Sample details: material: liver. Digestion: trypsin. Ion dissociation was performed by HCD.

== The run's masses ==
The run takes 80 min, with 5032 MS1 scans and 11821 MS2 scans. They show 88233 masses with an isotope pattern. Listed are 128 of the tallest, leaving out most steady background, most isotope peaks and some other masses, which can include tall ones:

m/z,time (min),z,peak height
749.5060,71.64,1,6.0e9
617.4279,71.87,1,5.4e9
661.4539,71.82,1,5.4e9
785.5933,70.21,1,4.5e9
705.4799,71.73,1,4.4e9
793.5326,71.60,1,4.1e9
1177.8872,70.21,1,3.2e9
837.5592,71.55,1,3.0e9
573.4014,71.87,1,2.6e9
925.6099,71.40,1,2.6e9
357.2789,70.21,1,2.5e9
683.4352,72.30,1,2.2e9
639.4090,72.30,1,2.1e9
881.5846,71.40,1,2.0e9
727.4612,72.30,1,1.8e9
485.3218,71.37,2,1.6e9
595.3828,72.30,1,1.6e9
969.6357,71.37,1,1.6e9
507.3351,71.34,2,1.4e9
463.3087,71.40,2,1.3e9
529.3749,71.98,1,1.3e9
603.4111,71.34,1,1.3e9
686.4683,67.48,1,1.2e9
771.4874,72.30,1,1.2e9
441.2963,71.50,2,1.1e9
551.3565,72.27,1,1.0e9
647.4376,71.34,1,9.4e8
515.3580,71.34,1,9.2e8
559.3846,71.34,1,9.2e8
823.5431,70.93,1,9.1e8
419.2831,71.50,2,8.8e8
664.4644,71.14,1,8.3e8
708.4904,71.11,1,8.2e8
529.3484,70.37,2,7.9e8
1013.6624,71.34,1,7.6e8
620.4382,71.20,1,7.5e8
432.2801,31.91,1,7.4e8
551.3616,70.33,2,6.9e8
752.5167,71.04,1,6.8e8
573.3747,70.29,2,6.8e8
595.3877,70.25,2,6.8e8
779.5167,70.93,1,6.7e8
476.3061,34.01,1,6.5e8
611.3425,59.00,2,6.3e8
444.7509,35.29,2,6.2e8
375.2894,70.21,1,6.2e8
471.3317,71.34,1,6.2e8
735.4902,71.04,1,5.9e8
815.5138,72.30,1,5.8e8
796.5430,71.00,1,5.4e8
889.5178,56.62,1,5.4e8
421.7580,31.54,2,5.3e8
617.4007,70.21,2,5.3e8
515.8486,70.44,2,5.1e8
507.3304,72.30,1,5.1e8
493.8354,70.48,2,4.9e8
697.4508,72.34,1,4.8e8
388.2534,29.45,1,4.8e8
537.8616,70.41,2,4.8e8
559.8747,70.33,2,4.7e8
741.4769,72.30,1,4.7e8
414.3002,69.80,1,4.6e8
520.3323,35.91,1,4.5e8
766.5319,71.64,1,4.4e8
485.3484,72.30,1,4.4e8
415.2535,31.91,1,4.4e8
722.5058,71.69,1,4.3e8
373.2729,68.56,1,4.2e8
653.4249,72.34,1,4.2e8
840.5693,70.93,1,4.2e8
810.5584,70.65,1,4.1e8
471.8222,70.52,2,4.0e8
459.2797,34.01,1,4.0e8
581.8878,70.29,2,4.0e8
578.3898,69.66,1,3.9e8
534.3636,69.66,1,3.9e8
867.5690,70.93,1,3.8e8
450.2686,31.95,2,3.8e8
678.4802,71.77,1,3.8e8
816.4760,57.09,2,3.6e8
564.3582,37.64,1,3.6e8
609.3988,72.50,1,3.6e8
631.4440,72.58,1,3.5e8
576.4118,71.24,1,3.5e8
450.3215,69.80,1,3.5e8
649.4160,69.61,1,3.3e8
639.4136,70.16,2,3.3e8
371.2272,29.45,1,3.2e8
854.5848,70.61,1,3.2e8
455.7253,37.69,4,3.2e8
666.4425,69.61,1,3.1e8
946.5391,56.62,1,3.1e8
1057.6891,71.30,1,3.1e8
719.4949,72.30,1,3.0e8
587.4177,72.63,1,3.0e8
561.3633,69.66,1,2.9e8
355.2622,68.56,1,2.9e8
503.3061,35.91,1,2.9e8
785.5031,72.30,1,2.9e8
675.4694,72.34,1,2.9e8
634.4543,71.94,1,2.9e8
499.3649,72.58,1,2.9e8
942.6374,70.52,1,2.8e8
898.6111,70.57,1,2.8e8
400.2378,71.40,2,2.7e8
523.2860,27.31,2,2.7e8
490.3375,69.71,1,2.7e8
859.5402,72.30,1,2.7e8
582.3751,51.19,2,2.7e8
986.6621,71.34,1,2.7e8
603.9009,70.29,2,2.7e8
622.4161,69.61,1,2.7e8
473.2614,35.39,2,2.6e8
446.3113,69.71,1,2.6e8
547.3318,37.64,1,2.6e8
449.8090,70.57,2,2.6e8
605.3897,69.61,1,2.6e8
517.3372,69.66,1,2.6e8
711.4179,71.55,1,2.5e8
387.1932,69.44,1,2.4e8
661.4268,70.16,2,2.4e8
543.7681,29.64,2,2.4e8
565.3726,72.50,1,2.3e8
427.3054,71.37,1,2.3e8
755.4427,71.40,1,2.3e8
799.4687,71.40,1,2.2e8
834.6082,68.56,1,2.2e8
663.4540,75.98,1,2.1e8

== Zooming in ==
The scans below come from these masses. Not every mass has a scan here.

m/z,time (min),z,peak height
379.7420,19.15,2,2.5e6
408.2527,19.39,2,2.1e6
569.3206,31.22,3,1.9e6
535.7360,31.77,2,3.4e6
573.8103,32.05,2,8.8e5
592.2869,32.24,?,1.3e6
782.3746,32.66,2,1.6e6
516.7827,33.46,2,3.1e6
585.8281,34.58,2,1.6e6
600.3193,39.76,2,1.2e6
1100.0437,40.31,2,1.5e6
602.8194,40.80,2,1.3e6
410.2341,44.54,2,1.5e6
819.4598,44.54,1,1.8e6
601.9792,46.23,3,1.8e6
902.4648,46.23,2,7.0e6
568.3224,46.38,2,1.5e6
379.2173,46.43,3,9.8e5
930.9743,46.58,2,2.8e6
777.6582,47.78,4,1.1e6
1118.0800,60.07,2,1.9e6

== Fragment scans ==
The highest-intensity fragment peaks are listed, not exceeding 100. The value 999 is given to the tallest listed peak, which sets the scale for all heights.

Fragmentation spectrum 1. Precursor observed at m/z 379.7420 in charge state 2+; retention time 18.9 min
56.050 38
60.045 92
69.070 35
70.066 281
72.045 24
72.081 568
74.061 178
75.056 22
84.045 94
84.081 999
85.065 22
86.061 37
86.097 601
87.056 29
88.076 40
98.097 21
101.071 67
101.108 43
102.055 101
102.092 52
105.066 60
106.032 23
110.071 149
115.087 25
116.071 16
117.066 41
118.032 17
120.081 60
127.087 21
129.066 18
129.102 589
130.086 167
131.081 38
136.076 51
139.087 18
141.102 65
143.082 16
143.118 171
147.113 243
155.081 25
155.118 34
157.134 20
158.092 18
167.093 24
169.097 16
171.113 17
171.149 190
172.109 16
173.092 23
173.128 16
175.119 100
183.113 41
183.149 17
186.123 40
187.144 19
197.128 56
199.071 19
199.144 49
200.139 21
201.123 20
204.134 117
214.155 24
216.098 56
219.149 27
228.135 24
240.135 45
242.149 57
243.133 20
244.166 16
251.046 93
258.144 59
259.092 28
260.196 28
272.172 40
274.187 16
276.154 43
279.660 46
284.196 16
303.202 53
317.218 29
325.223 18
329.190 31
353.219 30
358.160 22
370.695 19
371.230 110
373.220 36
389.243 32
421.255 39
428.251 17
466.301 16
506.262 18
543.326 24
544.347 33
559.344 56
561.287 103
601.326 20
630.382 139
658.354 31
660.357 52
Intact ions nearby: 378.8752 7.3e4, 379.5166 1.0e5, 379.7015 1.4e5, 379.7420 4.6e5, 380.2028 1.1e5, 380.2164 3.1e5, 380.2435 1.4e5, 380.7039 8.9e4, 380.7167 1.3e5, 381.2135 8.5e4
Likeliest peptide: KAGLLEK (high, 90%)
Labelled peaks: 147.11: y(1), 276.15: y(2), 389.24: y(3), 559.34: y(5), 630.38: y(6), 200.14: b(2), 129.10: y(1)-H2O, 130.09: y(1)-NH3, 258.14: y(2)-H2O, 183.11: b(2)-NH3, 240.14: b(3)-NH3, 353.22: b(4)-NH3, 466.30: b(5)-NH3, 101.11: a(1), 371.23: prec-NH3++, 242.15: internal AGL, 284.20: internal GLL, 84.05: imm. E-H2O, 84.08: imm. K-NH3, 86.10: imm. L/I, 102.06: imm. E

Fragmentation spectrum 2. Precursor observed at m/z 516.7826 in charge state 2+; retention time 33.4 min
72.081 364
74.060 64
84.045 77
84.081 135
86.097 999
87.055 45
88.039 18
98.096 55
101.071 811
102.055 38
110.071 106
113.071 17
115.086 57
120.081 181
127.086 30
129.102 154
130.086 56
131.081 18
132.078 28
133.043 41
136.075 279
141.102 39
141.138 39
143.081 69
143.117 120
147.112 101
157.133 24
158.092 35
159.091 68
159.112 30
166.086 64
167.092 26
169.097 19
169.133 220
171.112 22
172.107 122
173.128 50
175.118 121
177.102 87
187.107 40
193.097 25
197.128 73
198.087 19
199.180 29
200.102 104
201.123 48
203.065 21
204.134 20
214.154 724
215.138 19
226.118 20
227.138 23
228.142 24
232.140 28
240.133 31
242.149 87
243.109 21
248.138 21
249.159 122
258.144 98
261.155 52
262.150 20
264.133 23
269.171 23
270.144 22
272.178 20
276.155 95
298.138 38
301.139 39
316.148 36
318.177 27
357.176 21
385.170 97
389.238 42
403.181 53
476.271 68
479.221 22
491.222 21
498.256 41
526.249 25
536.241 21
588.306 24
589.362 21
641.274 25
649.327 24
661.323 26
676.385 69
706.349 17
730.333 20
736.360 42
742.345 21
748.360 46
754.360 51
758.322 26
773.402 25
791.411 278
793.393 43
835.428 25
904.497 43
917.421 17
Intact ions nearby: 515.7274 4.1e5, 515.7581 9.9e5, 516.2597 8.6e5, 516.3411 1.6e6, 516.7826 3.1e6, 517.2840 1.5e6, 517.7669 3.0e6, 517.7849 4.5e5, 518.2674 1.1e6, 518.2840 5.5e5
Likeliest peptide: (+57.02)-AIDSLSIEK (high, 85%)
Labelled peaks: 147.11: y(1), 276.16: y(2), 389.24: y(3), 476.27: y(4), 676.39: y(6), 791.41: y(7), 904.50: y(8), 242.15: b(2), 357.18: b(3), 129.10: y(1)-H2O, 130.09: y(1)-NH3, 258.14: y(2)-H2O, 773.40: y(7)-H2O, 101.07: a(1), 214.15: a(2), 173.13: internal SL-CO, 201.12: internal SL, 203.07: internal DS, 298.14: internal IDS-H2O, 316.15: internal IDS, 403.18: internal DSLS, 84.05: imm. E-H2O, 84.08: imm. K-NH3, 86.10: imm. L/I, 88.04: imm. D, 102.06: imm. E

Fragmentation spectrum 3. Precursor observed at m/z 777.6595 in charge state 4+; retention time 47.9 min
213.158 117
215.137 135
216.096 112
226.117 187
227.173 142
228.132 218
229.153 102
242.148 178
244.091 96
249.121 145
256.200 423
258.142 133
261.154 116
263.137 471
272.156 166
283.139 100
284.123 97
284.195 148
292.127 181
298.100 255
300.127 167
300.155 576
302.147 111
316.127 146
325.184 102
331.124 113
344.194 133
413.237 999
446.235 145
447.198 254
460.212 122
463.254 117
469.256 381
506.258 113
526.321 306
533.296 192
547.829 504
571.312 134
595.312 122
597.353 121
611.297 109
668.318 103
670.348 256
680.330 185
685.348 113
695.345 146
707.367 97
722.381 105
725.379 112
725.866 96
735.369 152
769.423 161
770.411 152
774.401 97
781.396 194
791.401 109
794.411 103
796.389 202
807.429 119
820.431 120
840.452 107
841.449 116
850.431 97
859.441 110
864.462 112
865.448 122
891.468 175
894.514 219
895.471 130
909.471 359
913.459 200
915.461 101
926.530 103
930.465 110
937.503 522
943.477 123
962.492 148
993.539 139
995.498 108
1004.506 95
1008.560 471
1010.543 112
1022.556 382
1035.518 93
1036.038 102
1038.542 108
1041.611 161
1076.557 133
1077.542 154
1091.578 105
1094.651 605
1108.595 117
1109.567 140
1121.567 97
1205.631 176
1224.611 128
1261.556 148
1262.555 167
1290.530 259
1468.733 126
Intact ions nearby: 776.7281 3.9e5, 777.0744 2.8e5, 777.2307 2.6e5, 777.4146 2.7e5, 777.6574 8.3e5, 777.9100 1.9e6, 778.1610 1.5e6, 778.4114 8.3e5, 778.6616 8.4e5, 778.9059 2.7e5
Likeliest peptide: (+57.02)-LLSHC(+57.02)LLVTLASHHPADFTPAVHASLDK (very low, 25%); LLSH(+57.02)C(+57.02)LLVTLASHHPADFTPAVHASLDK (very low, 10%)
The fragments leave the site open.
Labelled peaks, assuming the first: 533.30: y(5), 670.35: y(6), 769.42: y(7), 840.45: y(8), 937.50: y(9), 469.26: y(9)++, 1038.54: y(10), 1468.73: y(14), 915.46: y(17)++, 284.20: b(2), 668.32: b(5), 781.40: b(6), 993.54: b(8), 820.43: b(14)++, 1035.52: b(18)++, 258.14: y(5)-H2O++, 725.87: y(14)-H2O++, 794.41: y(15)-H2O++, 895.47: b(16)-H2O++, 256.20: a(2), 272.16: internal LAS, 284.12: internal PAD

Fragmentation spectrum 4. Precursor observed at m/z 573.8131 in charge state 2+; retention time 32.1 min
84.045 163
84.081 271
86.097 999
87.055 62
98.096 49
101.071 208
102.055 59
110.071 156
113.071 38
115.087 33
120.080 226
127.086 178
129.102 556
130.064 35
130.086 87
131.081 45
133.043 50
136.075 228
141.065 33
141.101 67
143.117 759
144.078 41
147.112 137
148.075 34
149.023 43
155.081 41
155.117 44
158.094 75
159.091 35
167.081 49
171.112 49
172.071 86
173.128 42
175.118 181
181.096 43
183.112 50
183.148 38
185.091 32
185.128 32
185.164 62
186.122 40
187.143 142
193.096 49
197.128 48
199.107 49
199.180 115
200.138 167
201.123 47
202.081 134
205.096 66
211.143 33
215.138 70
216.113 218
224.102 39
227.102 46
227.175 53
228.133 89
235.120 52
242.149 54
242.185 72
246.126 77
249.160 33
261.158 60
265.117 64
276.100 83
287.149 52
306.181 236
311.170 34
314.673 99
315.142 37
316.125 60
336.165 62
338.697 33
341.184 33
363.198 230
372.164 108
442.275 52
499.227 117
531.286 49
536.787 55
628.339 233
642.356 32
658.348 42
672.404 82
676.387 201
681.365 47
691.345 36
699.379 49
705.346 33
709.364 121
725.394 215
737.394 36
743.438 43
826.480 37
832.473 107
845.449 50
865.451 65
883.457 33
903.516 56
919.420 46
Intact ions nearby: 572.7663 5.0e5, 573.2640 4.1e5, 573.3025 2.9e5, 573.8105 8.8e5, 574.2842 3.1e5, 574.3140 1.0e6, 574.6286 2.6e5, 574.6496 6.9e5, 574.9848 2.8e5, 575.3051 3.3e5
Likeliest peptide: (+57.02)-WAGVPHAPVR (low, 40%)
Labelled peaks: 175.12: y(1), 442.28: y(4), 676.39: y(6), 338.70: y(6)++, 832.47: y(8), 903.52: y(9), 315.14: b(2), 372.16: b(3), 705.35: b(6), 158.09: y(1)-NH3, 216.11: a(1), 287.15: a(2), 110.07: imm. H, 159.09: imm. W

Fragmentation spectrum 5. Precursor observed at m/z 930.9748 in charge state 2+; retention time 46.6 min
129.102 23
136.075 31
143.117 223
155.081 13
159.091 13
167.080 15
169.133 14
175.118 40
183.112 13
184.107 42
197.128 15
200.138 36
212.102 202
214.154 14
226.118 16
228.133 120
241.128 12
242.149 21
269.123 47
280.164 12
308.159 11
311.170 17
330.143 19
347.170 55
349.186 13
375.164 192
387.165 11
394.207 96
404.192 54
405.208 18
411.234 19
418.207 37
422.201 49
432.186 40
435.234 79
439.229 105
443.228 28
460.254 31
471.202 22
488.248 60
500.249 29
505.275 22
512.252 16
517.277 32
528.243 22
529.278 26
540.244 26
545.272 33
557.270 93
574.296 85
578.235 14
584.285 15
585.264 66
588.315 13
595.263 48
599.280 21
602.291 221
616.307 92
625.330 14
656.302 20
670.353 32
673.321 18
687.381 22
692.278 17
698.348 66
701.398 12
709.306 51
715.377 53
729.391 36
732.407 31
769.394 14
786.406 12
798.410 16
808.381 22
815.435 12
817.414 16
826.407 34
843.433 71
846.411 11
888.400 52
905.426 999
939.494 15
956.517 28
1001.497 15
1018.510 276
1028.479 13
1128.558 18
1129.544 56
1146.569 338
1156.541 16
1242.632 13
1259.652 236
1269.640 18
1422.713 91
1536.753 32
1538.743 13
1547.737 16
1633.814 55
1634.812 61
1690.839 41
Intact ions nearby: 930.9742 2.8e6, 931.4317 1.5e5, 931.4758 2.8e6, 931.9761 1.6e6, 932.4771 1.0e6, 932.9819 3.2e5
Likeliest peptide: (+57.02)-LGPNYLQIPVNC(+57.02)PYR (low, 60%)
Labelled peaks: 175.12: y(1), 435.23: y(3), 595.26: y(4), 709.31: y(5), 808.38: y(6), 905.43: y(7), 1018.51: y(8), 1146.57: y(9), 1259.65: y(10), 1422.71: y(11), 1536.75: y(12), 1633.81: y(13), 817.41: y(13)++, 1690.84: y(14), 228.13: b(2), 439.23: b(4), 602.29: b(5), 715.38: b(6), 843.43: b(7), 956.52: b(8), 418.21: y(3)-NH3, 578.24: y(4)-NH3, 692.28: y(5)-NH3, 888.40: y(7)-NH3, 1129.54: y(9)-NH3, 1242.63: y(10)-NH3, 422.20: b(4)-NH3, 584.29: b(5)-H2O, 585.26: b(5)-NH3, 698.35: b(6)-NH3, 826.41: b(7)-NH3, 939.49: b(8)-NH3, 143.12: a(1), 200.14: a(2), 411.23: a(4), 574.30: a(5), 687.38: a(6), 815.44: a(7), 155.08: internal GP, 169.13: internal PV-CO, 184.11: internal PN-CO, 197.13: internal PV, 212.10: internal PN, 214.15: internal LQ-CO, 242.15: internal LQ, 269.12: internal GPN, 311.17: internal PVN, 375.16: internal PNY, 432.19: internal GPNY, 471.20: internal PVNC(+57.02), 488.25: internal PNYL, 616.31: internal PNYLQ, 729.39: internal PNYLQI, 136.08: imm. Y, 1634.81: y(13) isotope

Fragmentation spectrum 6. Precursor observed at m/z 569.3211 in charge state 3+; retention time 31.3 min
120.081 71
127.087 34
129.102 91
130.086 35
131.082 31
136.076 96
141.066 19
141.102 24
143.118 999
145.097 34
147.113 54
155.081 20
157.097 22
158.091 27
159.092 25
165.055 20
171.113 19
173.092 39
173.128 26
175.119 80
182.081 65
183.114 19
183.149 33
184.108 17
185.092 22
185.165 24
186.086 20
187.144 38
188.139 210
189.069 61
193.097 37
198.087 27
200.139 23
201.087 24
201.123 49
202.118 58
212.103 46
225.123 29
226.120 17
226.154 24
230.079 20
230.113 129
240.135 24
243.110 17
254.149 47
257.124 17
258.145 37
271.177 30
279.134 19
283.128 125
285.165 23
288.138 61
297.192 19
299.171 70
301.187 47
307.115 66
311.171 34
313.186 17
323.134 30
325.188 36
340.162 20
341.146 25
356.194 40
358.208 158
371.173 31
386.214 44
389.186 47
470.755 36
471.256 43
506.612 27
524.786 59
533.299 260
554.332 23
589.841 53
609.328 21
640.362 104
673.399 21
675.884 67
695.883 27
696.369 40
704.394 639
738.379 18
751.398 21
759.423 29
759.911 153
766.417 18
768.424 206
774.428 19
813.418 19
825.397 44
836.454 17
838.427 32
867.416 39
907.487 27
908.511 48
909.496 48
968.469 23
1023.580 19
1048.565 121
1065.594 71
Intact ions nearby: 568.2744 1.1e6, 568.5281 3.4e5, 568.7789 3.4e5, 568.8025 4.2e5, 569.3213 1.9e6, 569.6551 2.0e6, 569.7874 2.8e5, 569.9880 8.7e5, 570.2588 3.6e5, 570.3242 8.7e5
Likeliest peptide: (+57.02)-IQGATIPINQARPNR (high, 85%)
Labelled peaks: 175.12: y(1), 386.21: y(3), 1065.59: y(9), 533.30: y(9)++, 589.84: y(10)++, 640.36: y(11)++, 675.88: y(12)++, 704.39: y(13)++, 768.42: y(14)++, 171.11: b(1), 299.17: b(2), 356.19: b(3), 766.42: b(14)++, 158.09: y(1)-NH3, 838.43: y(7)-NH3, 1048.57: y(9)-NH3, 524.79: y(9)-NH3++, 695.88: y(13)-NH3++, 759.42: y(14)-H2O++, 759.91: y(14)-NH3++, 143.12: a(1), 271.18: a(2), 145.10: internal AT-CO, 155.08: internal AT-H2O, 173.09: internal AT, 184.11: internal PN-CO, 186.09: internal QG, 212.10: internal PN, 230.11: internal GAT, 243.11: internal NQ, 257.12: internal QGA, 325.19: internal PIN

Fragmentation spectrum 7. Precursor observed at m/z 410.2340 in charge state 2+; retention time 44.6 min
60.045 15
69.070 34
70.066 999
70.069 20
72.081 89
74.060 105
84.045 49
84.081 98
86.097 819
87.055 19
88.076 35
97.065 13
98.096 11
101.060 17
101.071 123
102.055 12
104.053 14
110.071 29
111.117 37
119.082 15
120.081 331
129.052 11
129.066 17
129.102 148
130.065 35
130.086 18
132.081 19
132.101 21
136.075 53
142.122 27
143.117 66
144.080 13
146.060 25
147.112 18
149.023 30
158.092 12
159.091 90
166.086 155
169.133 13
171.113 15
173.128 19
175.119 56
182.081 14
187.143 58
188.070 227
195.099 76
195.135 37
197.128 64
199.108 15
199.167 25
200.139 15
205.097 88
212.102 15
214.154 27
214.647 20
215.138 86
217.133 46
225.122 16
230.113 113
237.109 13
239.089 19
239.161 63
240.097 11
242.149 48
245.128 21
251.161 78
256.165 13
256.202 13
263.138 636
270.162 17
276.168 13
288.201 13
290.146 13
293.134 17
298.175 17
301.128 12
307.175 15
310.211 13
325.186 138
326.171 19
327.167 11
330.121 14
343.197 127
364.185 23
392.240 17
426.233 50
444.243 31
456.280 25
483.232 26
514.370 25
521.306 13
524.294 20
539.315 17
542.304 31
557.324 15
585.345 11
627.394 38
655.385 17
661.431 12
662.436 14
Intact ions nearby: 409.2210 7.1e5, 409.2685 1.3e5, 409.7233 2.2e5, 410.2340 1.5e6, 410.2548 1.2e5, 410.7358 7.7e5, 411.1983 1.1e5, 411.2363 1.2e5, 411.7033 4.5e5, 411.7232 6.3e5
Likeliest peptide: ITQLTPF (high, 90%)
Labelled peaks: 166.09: y(1), 263.14: y(2), 364.19: y(3), 215.14: b(2), 343.20: b(3), 456.28: b(4), 557.32: b(5), 245.13: y(2)-H2O, 197.13: b(2)-H2O, 325.19: b(3)-H2O, 326.17: b(3)-NH3, 539.32: b(5)-H2O, 187.14: a(2), 171.11: internal TP-CO, 199.11: internal TP, 212.10: internal TQ-H2O, 214.15: internal QL-CO, 230.11: internal TQ, 242.15: internal QL, 444.24: internal TQLT, 70.07: imm. P, 74.06: imm. T, 84.05: imm. Q-NH3, 86.10: imm. L/I, 101.07: imm. Q, 120.08: imm. F

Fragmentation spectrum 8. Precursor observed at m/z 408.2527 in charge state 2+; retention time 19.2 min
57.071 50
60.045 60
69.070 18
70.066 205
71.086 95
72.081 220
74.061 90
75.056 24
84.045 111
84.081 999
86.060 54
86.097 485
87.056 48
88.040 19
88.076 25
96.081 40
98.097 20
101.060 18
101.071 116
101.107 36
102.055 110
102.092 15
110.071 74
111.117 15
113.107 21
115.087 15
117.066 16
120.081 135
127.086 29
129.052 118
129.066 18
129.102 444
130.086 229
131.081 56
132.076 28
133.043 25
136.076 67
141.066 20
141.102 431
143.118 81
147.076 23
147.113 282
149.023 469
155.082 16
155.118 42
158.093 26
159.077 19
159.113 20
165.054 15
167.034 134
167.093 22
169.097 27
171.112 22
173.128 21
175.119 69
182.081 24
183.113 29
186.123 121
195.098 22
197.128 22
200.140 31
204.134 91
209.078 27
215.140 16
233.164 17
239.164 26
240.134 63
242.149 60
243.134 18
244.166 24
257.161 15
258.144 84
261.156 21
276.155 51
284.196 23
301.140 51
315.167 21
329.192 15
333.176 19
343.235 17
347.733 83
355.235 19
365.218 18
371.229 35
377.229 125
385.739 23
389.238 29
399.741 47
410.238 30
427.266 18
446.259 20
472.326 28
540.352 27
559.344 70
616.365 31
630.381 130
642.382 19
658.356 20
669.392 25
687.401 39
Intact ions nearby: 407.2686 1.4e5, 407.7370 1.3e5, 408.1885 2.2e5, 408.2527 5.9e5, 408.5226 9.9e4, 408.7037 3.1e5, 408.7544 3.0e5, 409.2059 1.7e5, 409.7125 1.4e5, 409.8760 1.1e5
Likeliest peptide: no confident match

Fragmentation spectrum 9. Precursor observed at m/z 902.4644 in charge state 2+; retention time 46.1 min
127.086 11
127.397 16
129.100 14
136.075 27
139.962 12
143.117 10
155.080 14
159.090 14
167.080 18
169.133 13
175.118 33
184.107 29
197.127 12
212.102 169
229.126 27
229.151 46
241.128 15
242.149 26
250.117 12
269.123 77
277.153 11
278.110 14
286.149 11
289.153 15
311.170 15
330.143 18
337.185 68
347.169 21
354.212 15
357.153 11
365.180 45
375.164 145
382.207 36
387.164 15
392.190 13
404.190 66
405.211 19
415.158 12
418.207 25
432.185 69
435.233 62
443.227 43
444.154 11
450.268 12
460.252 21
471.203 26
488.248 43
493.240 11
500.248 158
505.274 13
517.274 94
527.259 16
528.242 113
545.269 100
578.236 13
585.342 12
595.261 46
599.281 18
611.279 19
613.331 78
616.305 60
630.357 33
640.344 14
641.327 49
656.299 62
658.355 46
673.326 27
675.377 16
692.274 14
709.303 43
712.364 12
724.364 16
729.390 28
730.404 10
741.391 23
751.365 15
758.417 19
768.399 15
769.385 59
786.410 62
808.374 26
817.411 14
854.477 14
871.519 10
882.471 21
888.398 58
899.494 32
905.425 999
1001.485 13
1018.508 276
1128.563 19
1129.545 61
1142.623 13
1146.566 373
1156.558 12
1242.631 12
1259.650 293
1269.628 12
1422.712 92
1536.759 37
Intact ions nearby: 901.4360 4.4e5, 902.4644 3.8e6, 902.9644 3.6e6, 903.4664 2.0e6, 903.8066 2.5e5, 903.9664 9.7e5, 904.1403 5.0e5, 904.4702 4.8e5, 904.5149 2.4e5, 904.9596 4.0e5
Likeliest peptide: LGPNYLQIPVNC(+57.02)PYR (very high, 99%)
Labelled peaks: 175.12: y(1), 435.23: y(3), 595.26: y(4), 709.30: y(5), 808.37: y(6), 905.43: y(7), 1018.51: y(8), 1146.57: y(9), 1259.65: y(10), 1422.71: y(11), 1536.76: y(12), 817.41: y(13)++, 382.21: b(4), 545.27: b(5), 658.36: b(6), 786.41: b(7), 899.49: b(8), 418.21: y(3)-NH3, 578.24: y(4)-NH3, 692.27: y(5)-NH3, 888.40: y(7)-NH3, 1001.49: y(8)-NH3, 1129.55: y(9)-NH3, 1242.63: y(10)-NH3, 365.18: b(4)-NH3, 527.26: b(5)-H2O, 528.24: b(5)-NH3, 640.34: b(6)-H2O, 641.33: b(6)-NH3, 768.40: b(7)-H2O, 769.39: b(7)-NH3, 882.47: b(8)-NH3, 143.12: a(2), 354.21: a(4), 517.27: a(5), 630.36: a(6), 758.42: a(7), 127.09: internal GP-CO, 155.08: internal GP, 169.13: internal PV-CO, 184.11: internal PN-CO, 197.13: internal PV, 212.10: internal PN, 242.15: internal LQ, 250.12: internal NY-CO, 269.12: internal GPN, 277.15: internal YL, 278.11: internal NY, 311.17: internal PVN, 375.16: internal PNY, 405.21: internal YLQ, 432.19: internal GPNY, 471.20: internal PVNC(+57.02), 488.25: internal PNYL, 616.31: internal PNYLQ, 729.39: internal PNYLQI, 136.08: imm. Y

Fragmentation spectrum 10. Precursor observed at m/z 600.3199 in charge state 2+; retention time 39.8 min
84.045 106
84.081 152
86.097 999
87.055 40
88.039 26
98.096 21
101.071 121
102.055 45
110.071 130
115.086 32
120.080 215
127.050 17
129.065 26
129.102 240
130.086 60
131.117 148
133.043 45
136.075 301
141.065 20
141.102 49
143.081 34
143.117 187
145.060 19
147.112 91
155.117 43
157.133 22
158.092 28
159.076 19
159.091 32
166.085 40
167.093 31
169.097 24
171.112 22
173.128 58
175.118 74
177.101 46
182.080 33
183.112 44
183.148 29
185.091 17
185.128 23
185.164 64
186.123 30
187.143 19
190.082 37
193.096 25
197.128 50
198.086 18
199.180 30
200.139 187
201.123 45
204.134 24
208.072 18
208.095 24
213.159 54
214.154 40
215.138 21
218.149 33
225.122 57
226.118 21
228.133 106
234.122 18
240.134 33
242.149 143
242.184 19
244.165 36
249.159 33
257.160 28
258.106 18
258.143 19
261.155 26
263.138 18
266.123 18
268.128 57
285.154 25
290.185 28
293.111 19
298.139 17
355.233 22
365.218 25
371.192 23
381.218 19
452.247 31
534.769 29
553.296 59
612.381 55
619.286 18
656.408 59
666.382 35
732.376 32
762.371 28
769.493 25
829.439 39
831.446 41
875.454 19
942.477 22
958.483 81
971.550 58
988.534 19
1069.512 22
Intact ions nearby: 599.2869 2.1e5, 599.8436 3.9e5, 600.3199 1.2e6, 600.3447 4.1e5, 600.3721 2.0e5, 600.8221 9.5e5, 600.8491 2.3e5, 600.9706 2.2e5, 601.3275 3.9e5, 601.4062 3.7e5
Likeliest peptide: LQEYITSFAK (very high, 99%)
Labelled peaks: 147.11: y(1), 218.15: y(2), 365.22: y(3), 452.25: y(4), 553.30: y(5), 666.38: y(6), 829.44: y(7), 958.48: y(8), 242.15: b(2), 371.19: b(3), 129.10: y(1)-H2O, 130.09: y(1)-NH3, 200.14: y(2)-H2O, 201.12: y(2)-NH3, 1069.51: y(9)-NH3, 534.77: y(9)-H2O++, 225.12: b(2)-NH3, 214.15: a(2), 84.05: imm. E-H2O, 84.08: imm. K-NH3, 86.10: imm. L/I, 101.07: imm. Q, 102.06: imm. E, 120.08: imm. F, 136.08: imm. Y

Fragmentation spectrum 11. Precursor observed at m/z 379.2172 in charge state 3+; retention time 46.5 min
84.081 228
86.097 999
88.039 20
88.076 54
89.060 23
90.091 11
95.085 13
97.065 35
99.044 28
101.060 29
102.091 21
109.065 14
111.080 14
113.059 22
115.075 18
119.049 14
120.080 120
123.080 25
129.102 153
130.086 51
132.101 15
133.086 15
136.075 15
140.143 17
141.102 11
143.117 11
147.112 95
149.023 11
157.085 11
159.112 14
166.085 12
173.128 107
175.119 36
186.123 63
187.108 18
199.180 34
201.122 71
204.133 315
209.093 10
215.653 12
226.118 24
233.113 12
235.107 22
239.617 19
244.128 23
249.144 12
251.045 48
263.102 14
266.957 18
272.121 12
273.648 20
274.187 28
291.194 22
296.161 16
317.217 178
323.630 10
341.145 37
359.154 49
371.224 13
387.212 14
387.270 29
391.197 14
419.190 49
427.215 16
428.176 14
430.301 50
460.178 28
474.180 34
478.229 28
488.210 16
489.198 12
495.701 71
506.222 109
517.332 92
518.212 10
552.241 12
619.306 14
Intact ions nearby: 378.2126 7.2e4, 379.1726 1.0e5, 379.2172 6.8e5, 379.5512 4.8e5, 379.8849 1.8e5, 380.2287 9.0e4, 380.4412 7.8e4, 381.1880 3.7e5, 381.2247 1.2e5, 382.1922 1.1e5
Likeliest peptide: DKDFLSLIGK (very high, 99%)
Labelled peaks: 147.11: y(1), 204.13: y(2), 317.22: y(3), 159.11: y(3)++, 430.30: y(4), 215.65: y(4)++, 517.33: y(5), 244.13: b(2), 359.15: b(3), 506.22: b(4), 619.31: b(5), 129.10: y(1)-H2O, 130.09: y(1)-NH3, 186.12: y(2)-H2O, 187.11: y(2)-NH3, 226.12: b(2)-H2O, 341.15: b(3)-H2O, 488.21: b(4)-H2O, 489.20: b(4)-NH3, 88.04: a(1), 478.23: a(4), 173.13: internal LS-CO, 201.12: internal LS, 235.11: internal DF-CO, 263.10: internal DF, 371.22: internal SLIG, 391.20: internal KDF, 84.08: imm. K-NH3, 86.10: imm. L/I, 120.08: imm. F

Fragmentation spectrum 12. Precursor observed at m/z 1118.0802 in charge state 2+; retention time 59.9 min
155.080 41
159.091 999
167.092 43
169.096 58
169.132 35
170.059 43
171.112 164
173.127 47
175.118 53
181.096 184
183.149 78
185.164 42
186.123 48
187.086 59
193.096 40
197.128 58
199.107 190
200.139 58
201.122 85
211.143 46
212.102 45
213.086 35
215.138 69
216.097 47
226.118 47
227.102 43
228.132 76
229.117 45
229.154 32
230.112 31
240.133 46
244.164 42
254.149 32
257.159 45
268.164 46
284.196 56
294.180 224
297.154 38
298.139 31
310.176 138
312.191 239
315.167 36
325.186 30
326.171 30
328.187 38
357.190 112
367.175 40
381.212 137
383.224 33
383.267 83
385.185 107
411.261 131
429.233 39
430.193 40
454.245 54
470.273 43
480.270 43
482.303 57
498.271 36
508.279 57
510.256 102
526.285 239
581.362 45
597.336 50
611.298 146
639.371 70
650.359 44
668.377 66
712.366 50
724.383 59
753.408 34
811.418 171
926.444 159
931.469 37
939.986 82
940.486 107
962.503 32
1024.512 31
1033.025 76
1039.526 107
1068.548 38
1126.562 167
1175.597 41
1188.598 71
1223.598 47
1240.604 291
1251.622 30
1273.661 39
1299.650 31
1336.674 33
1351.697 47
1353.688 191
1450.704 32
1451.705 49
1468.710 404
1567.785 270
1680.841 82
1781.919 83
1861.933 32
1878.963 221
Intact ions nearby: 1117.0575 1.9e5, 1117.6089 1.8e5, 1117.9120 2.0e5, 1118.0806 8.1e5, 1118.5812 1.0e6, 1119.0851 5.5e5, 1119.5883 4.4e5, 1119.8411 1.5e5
Likeliest peptide: AVWPTLVDINSLDSLTEAYK (very high, 99%)
Labelled peaks: 310.18: y(2), 381.21: y(3), 510.26: y(4), 611.30: y(5), 724.38: y(6), 811.42: y(7), 926.44: y(8), 1039.53: y(9), 1126.56: y(10), 1240.60: y(11), 1353.69: y(12), 1468.71: y(13), 1567.79: y(14), 1781.92: y(16), 1878.96: y(17), 939.99: y(17)++, 1033.03: y(18)++, 171.11: b(2), 357.19: b(3), 454.25: b(4), 668.38: b(6), 1336.67: y(12)-NH3, 1450.70: y(13)-H2O, 1861.93: y(17)-NH3, 931.47: y(17)-NH3++, 1024.51: y(18)-NH3++, 650.36: b(6)-H2O, 173.13: internal SL-CO, 181.10: internal PT-H2O, 197.13: internal TL-H2O, 199.11: internal PT, 200.14: internal IN-CO, 201.12: internal SL, 215.14: internal TL, 228.13: internal IN, 229.12: internal DI, 294.18: internal PTL-H2O, 297.15: internal INS-H2O, 312.19: internal PTL, 315.17: internal INS, 328.19: internal LVD, 367.18: internal WPT-H2O, 385.19: internal WPT, 411.26: internal PTLV, 429.23: internal TLVD, 430.19: internal DINS, 498.27: internal WPTL, 526.29: internal PTLVD, 639.37: internal PTLVDI, 159.09: imm. W, 940.49: y(17)++ isotope, 1451.71: y(13)-H2O isotope

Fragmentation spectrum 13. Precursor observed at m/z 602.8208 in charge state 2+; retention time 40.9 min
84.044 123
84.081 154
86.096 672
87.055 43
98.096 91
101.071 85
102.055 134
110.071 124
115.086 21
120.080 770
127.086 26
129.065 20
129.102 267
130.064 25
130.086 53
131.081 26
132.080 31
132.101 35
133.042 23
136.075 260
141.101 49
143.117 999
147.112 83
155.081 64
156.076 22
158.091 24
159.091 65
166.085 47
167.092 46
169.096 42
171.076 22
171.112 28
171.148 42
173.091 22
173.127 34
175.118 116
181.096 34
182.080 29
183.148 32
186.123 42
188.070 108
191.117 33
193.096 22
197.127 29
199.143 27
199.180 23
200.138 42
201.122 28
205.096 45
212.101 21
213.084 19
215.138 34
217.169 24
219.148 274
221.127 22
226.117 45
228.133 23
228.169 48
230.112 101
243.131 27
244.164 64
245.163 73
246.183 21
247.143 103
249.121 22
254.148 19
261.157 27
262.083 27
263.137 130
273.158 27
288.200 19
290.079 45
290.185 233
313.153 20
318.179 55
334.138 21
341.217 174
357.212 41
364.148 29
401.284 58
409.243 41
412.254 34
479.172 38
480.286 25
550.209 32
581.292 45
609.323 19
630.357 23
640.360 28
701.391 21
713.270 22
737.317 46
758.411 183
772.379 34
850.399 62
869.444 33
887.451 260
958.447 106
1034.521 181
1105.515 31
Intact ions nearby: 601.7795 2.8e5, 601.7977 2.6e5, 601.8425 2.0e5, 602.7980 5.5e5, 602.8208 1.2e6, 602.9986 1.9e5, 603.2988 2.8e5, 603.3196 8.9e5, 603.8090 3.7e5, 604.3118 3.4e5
Likeliest peptide: (+57.02)-IFEGANDILR (high, 85%)
Labelled peaks: 175.12: y(1), 288.20: y(2), 401.28: y(3), 630.36: y(5), 701.39: y(6), 758.41: y(7), 887.45: y(8), 1034.52: y(9), 171.11: b(1), 318.18: b(2), 158.09: y(1)-NH3, 869.44: y(8)-H2O, 143.12: a(1), 290.19: a(2), 101.07: internal GA-CO, 129.07: internal GA, 334.14: internal FEG, 84.04: imm. E-H2O, 86.10: imm. L/I, 87.06: imm. N, 102.06: imm. E, 120.08: imm. F

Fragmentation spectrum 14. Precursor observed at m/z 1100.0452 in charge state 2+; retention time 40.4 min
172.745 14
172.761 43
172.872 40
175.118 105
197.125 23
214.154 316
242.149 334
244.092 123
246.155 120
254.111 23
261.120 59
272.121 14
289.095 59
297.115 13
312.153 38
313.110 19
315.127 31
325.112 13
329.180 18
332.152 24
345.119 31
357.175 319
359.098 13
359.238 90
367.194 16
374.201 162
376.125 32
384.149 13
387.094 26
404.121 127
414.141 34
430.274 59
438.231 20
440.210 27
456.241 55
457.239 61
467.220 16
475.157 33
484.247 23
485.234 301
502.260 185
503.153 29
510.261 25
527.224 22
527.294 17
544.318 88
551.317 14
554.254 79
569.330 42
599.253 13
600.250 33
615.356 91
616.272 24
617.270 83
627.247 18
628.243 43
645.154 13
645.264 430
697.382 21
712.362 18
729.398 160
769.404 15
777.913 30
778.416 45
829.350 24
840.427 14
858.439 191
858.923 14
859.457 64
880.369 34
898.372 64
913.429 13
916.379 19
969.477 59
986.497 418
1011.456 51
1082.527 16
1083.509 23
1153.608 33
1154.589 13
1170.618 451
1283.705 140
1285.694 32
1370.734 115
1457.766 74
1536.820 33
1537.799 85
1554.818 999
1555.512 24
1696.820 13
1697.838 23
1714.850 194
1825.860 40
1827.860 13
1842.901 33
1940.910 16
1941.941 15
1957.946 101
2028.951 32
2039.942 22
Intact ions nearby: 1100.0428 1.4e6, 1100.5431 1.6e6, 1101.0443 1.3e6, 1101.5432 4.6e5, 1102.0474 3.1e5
Likeliest peptide: (+57.02)-IADQC(+57.02)PSSLAIQENANALAR (moderate, 70%)
Labelled peaks: 175.12: y(1), 246.16: y(2), 359.24: y(3), 430.27: y(4), 544.32: y(5), 615.36: y(6), 729.40: y(7), 858.44: y(8), 986.50: y(9), 1170.62: y(11), 1283.71: y(12), 1370.73: y(13), 1457.77: y(14), 1554.82: y(15), 777.91: y(15)++, 1714.85: y(16), 1842.90: y(17), 1957.95: y(18), 242.15: b(2), 357.18: b(3), 485.23: b(4), 645.26: b(5), 829.35: b(7), 916.38: b(8), 527.29: y(5)-NH3, 840.43: y(8)-H2O, 969.48: y(9)-NH3, 1536.82: y(15)-H2O, 1537.80: y(15)-NH3, 769.40: y(15)-NH3++, 1940.91: y(18)-NH3, 467.22: b(4)-H2O, 627.25: b(5)-H2O, 628.24: b(5)-NH3, 898.37: b(8)-H2O, 1011.46: b(9)-H2O, 214.15: a(2), 329.18: a(3), 457.24: a(4), 617.27: a(5), 244.09: internal DQ, 254.11: internal PSS-H2O, 272.12: internal PSS, 289.10: internal QC(+57.02), 315.13: internal ADQ, 345.12: internal C(+57.02)PS, 404.12: internal DQC(+57.02), 456.24: internal PSSLA, 475.16: internal ADQC(+57.02), 569.33: internal PSSLAI, 778.42: y(15)++ isotope

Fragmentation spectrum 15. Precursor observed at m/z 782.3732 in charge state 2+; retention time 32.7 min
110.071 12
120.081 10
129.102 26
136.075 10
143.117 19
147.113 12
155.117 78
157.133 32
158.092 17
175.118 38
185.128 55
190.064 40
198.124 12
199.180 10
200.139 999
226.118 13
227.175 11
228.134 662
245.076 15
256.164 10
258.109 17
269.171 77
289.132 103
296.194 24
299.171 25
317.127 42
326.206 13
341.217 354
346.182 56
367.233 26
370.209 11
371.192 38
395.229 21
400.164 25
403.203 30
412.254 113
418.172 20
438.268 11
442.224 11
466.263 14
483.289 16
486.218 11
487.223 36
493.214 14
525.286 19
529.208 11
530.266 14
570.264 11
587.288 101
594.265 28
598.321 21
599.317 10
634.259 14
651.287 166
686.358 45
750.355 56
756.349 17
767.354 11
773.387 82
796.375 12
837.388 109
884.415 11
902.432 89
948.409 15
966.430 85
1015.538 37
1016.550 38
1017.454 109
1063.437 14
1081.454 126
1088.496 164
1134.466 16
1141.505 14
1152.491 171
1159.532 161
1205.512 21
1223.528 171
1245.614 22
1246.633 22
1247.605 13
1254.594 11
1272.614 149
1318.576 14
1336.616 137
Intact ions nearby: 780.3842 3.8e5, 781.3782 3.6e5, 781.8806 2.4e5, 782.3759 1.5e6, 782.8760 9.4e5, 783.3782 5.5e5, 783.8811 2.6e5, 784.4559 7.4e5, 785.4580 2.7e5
Likeliest peptide: (+57.02)-GILAADESVGTM(+15.99)GNR (moderate, 70%)
Labelled peaks: 175.12: y(1), 346.18: y(3), 493.21: y(4), 594.27: y(5), 651.29: y(6), 750.36: y(7), 837.39: y(8), 966.43: y(9), 1081.45: y(10), 1152.49: y(11), 1223.53: y(12), 1336.62: y(13), 228.13: b(2), 341.22: b(3), 412.25: b(4), 483.29: b(5), 598.32: b(6), 158.09: y(1)-NH3, 530.27: y(5)-CH4SO, 587.29: y(6)-CH4SO, 634.26: y(6)-NH3, 686.36: y(7)-CH4SO, 773.39: y(8)-CH4SO, 902.43: y(9)-CH4SO, 948.41: y(9)-H2O, 1017.45: y(10)-CH4SO, 1063.44: y(10)-H2O, 1088.50: y(11)-CH4SO, 1159.53: y(12)-CH4SO, 1205.51: y(12)-H2O, 1272.61: y(13)-CH4SO, 796.38: b(8)-H2O, 200.14: a(2), 157.13: internal LA-CO, 185.13: internal LA, 199.18: internal IL-CO, 227.18: internal IL, 245.08: internal DE, 256.16: internal LAA, 258.11: internal AAD, 371.19: internal LAAD

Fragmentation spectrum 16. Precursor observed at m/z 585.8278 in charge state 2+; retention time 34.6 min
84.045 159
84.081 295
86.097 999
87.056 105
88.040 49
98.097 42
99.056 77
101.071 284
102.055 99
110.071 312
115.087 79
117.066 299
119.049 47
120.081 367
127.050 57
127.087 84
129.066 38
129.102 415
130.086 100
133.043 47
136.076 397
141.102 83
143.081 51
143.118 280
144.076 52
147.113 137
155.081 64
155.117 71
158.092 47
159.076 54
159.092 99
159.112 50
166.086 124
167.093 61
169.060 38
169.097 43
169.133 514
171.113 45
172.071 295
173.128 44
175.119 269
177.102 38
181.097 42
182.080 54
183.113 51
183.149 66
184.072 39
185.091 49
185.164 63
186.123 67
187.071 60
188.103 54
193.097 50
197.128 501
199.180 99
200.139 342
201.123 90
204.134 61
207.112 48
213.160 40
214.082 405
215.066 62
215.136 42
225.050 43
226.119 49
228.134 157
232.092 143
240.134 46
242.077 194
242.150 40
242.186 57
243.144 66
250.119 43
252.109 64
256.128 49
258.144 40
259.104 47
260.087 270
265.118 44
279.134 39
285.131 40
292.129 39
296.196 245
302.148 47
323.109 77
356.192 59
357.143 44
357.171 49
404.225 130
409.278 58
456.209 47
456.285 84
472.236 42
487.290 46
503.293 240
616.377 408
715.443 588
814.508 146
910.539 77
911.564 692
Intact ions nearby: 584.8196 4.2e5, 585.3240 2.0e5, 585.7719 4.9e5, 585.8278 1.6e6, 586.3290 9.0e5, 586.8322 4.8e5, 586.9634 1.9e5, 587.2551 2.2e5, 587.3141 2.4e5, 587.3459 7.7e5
Likeliest peptide: (+57.02)-SDPVVIVSAAR (moderate, 70%)
Labelled peaks: 175.12: y(1), 404.23: y(4), 503.29: y(5), 616.38: y(6), 715.44: y(7), 814.51: y(8), 911.56: y(9), 456.29: y(9)++, 260.09: b(2), 357.14: b(3), 456.21: b(4), 158.09: y(1)-NH3, 243.14: y(5)-H2O++, 242.08: b(2)-H2O, 117.07: a(1), 232.09: a(2), 240.13: internal VSA-H2O, 258.14: internal VSA, 296.20: internal PVV, 409.28: internal PVVI, 86.10: imm. L/I, 88.04: imm. D

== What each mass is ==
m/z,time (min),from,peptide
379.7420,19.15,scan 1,KAGLLEK
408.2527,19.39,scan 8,unassigned
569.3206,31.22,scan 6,(+57.02)-IQGATIPINQARPNR
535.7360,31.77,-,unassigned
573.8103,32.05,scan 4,(+57.02)-WAGVPHAPVR (only a guess)
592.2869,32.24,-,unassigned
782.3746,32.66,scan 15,(+57.02)-GILAADESVGTM(+15.99)GNR (uncertain)
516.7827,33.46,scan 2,(+57.02)-AIDSLSIEK
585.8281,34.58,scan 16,(+57.02)-SDPVVIVSAAR (uncertain)
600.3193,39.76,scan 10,LQEYITSFAK
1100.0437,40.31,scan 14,(+57.02)-IADQC(+57.02)PSSLAIQENANALAR (uncertain)
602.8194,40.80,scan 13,(+57.02)-IFEGANDILR
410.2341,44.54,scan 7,ITQLTPF
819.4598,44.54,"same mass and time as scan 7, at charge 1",ITQLTPF
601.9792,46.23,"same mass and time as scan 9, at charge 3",LGPNYLQIPVNC(+57.02)PYR
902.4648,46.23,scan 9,LGPNYLQIPVNC(+57.02)PYR
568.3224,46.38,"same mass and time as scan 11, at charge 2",DKDFLSLIGK
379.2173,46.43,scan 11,DKDFLSLIGK
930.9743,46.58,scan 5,(+57.02)-LGPNYLQIPVNC(+57.02)PYR (uncertain)
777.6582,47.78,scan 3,(+57.02)-LLSHC(+57.02)LLVTLASHHPADFTPAVHASLDK (only a guess)
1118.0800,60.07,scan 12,AVWPTLVDINSLDSLTEAYK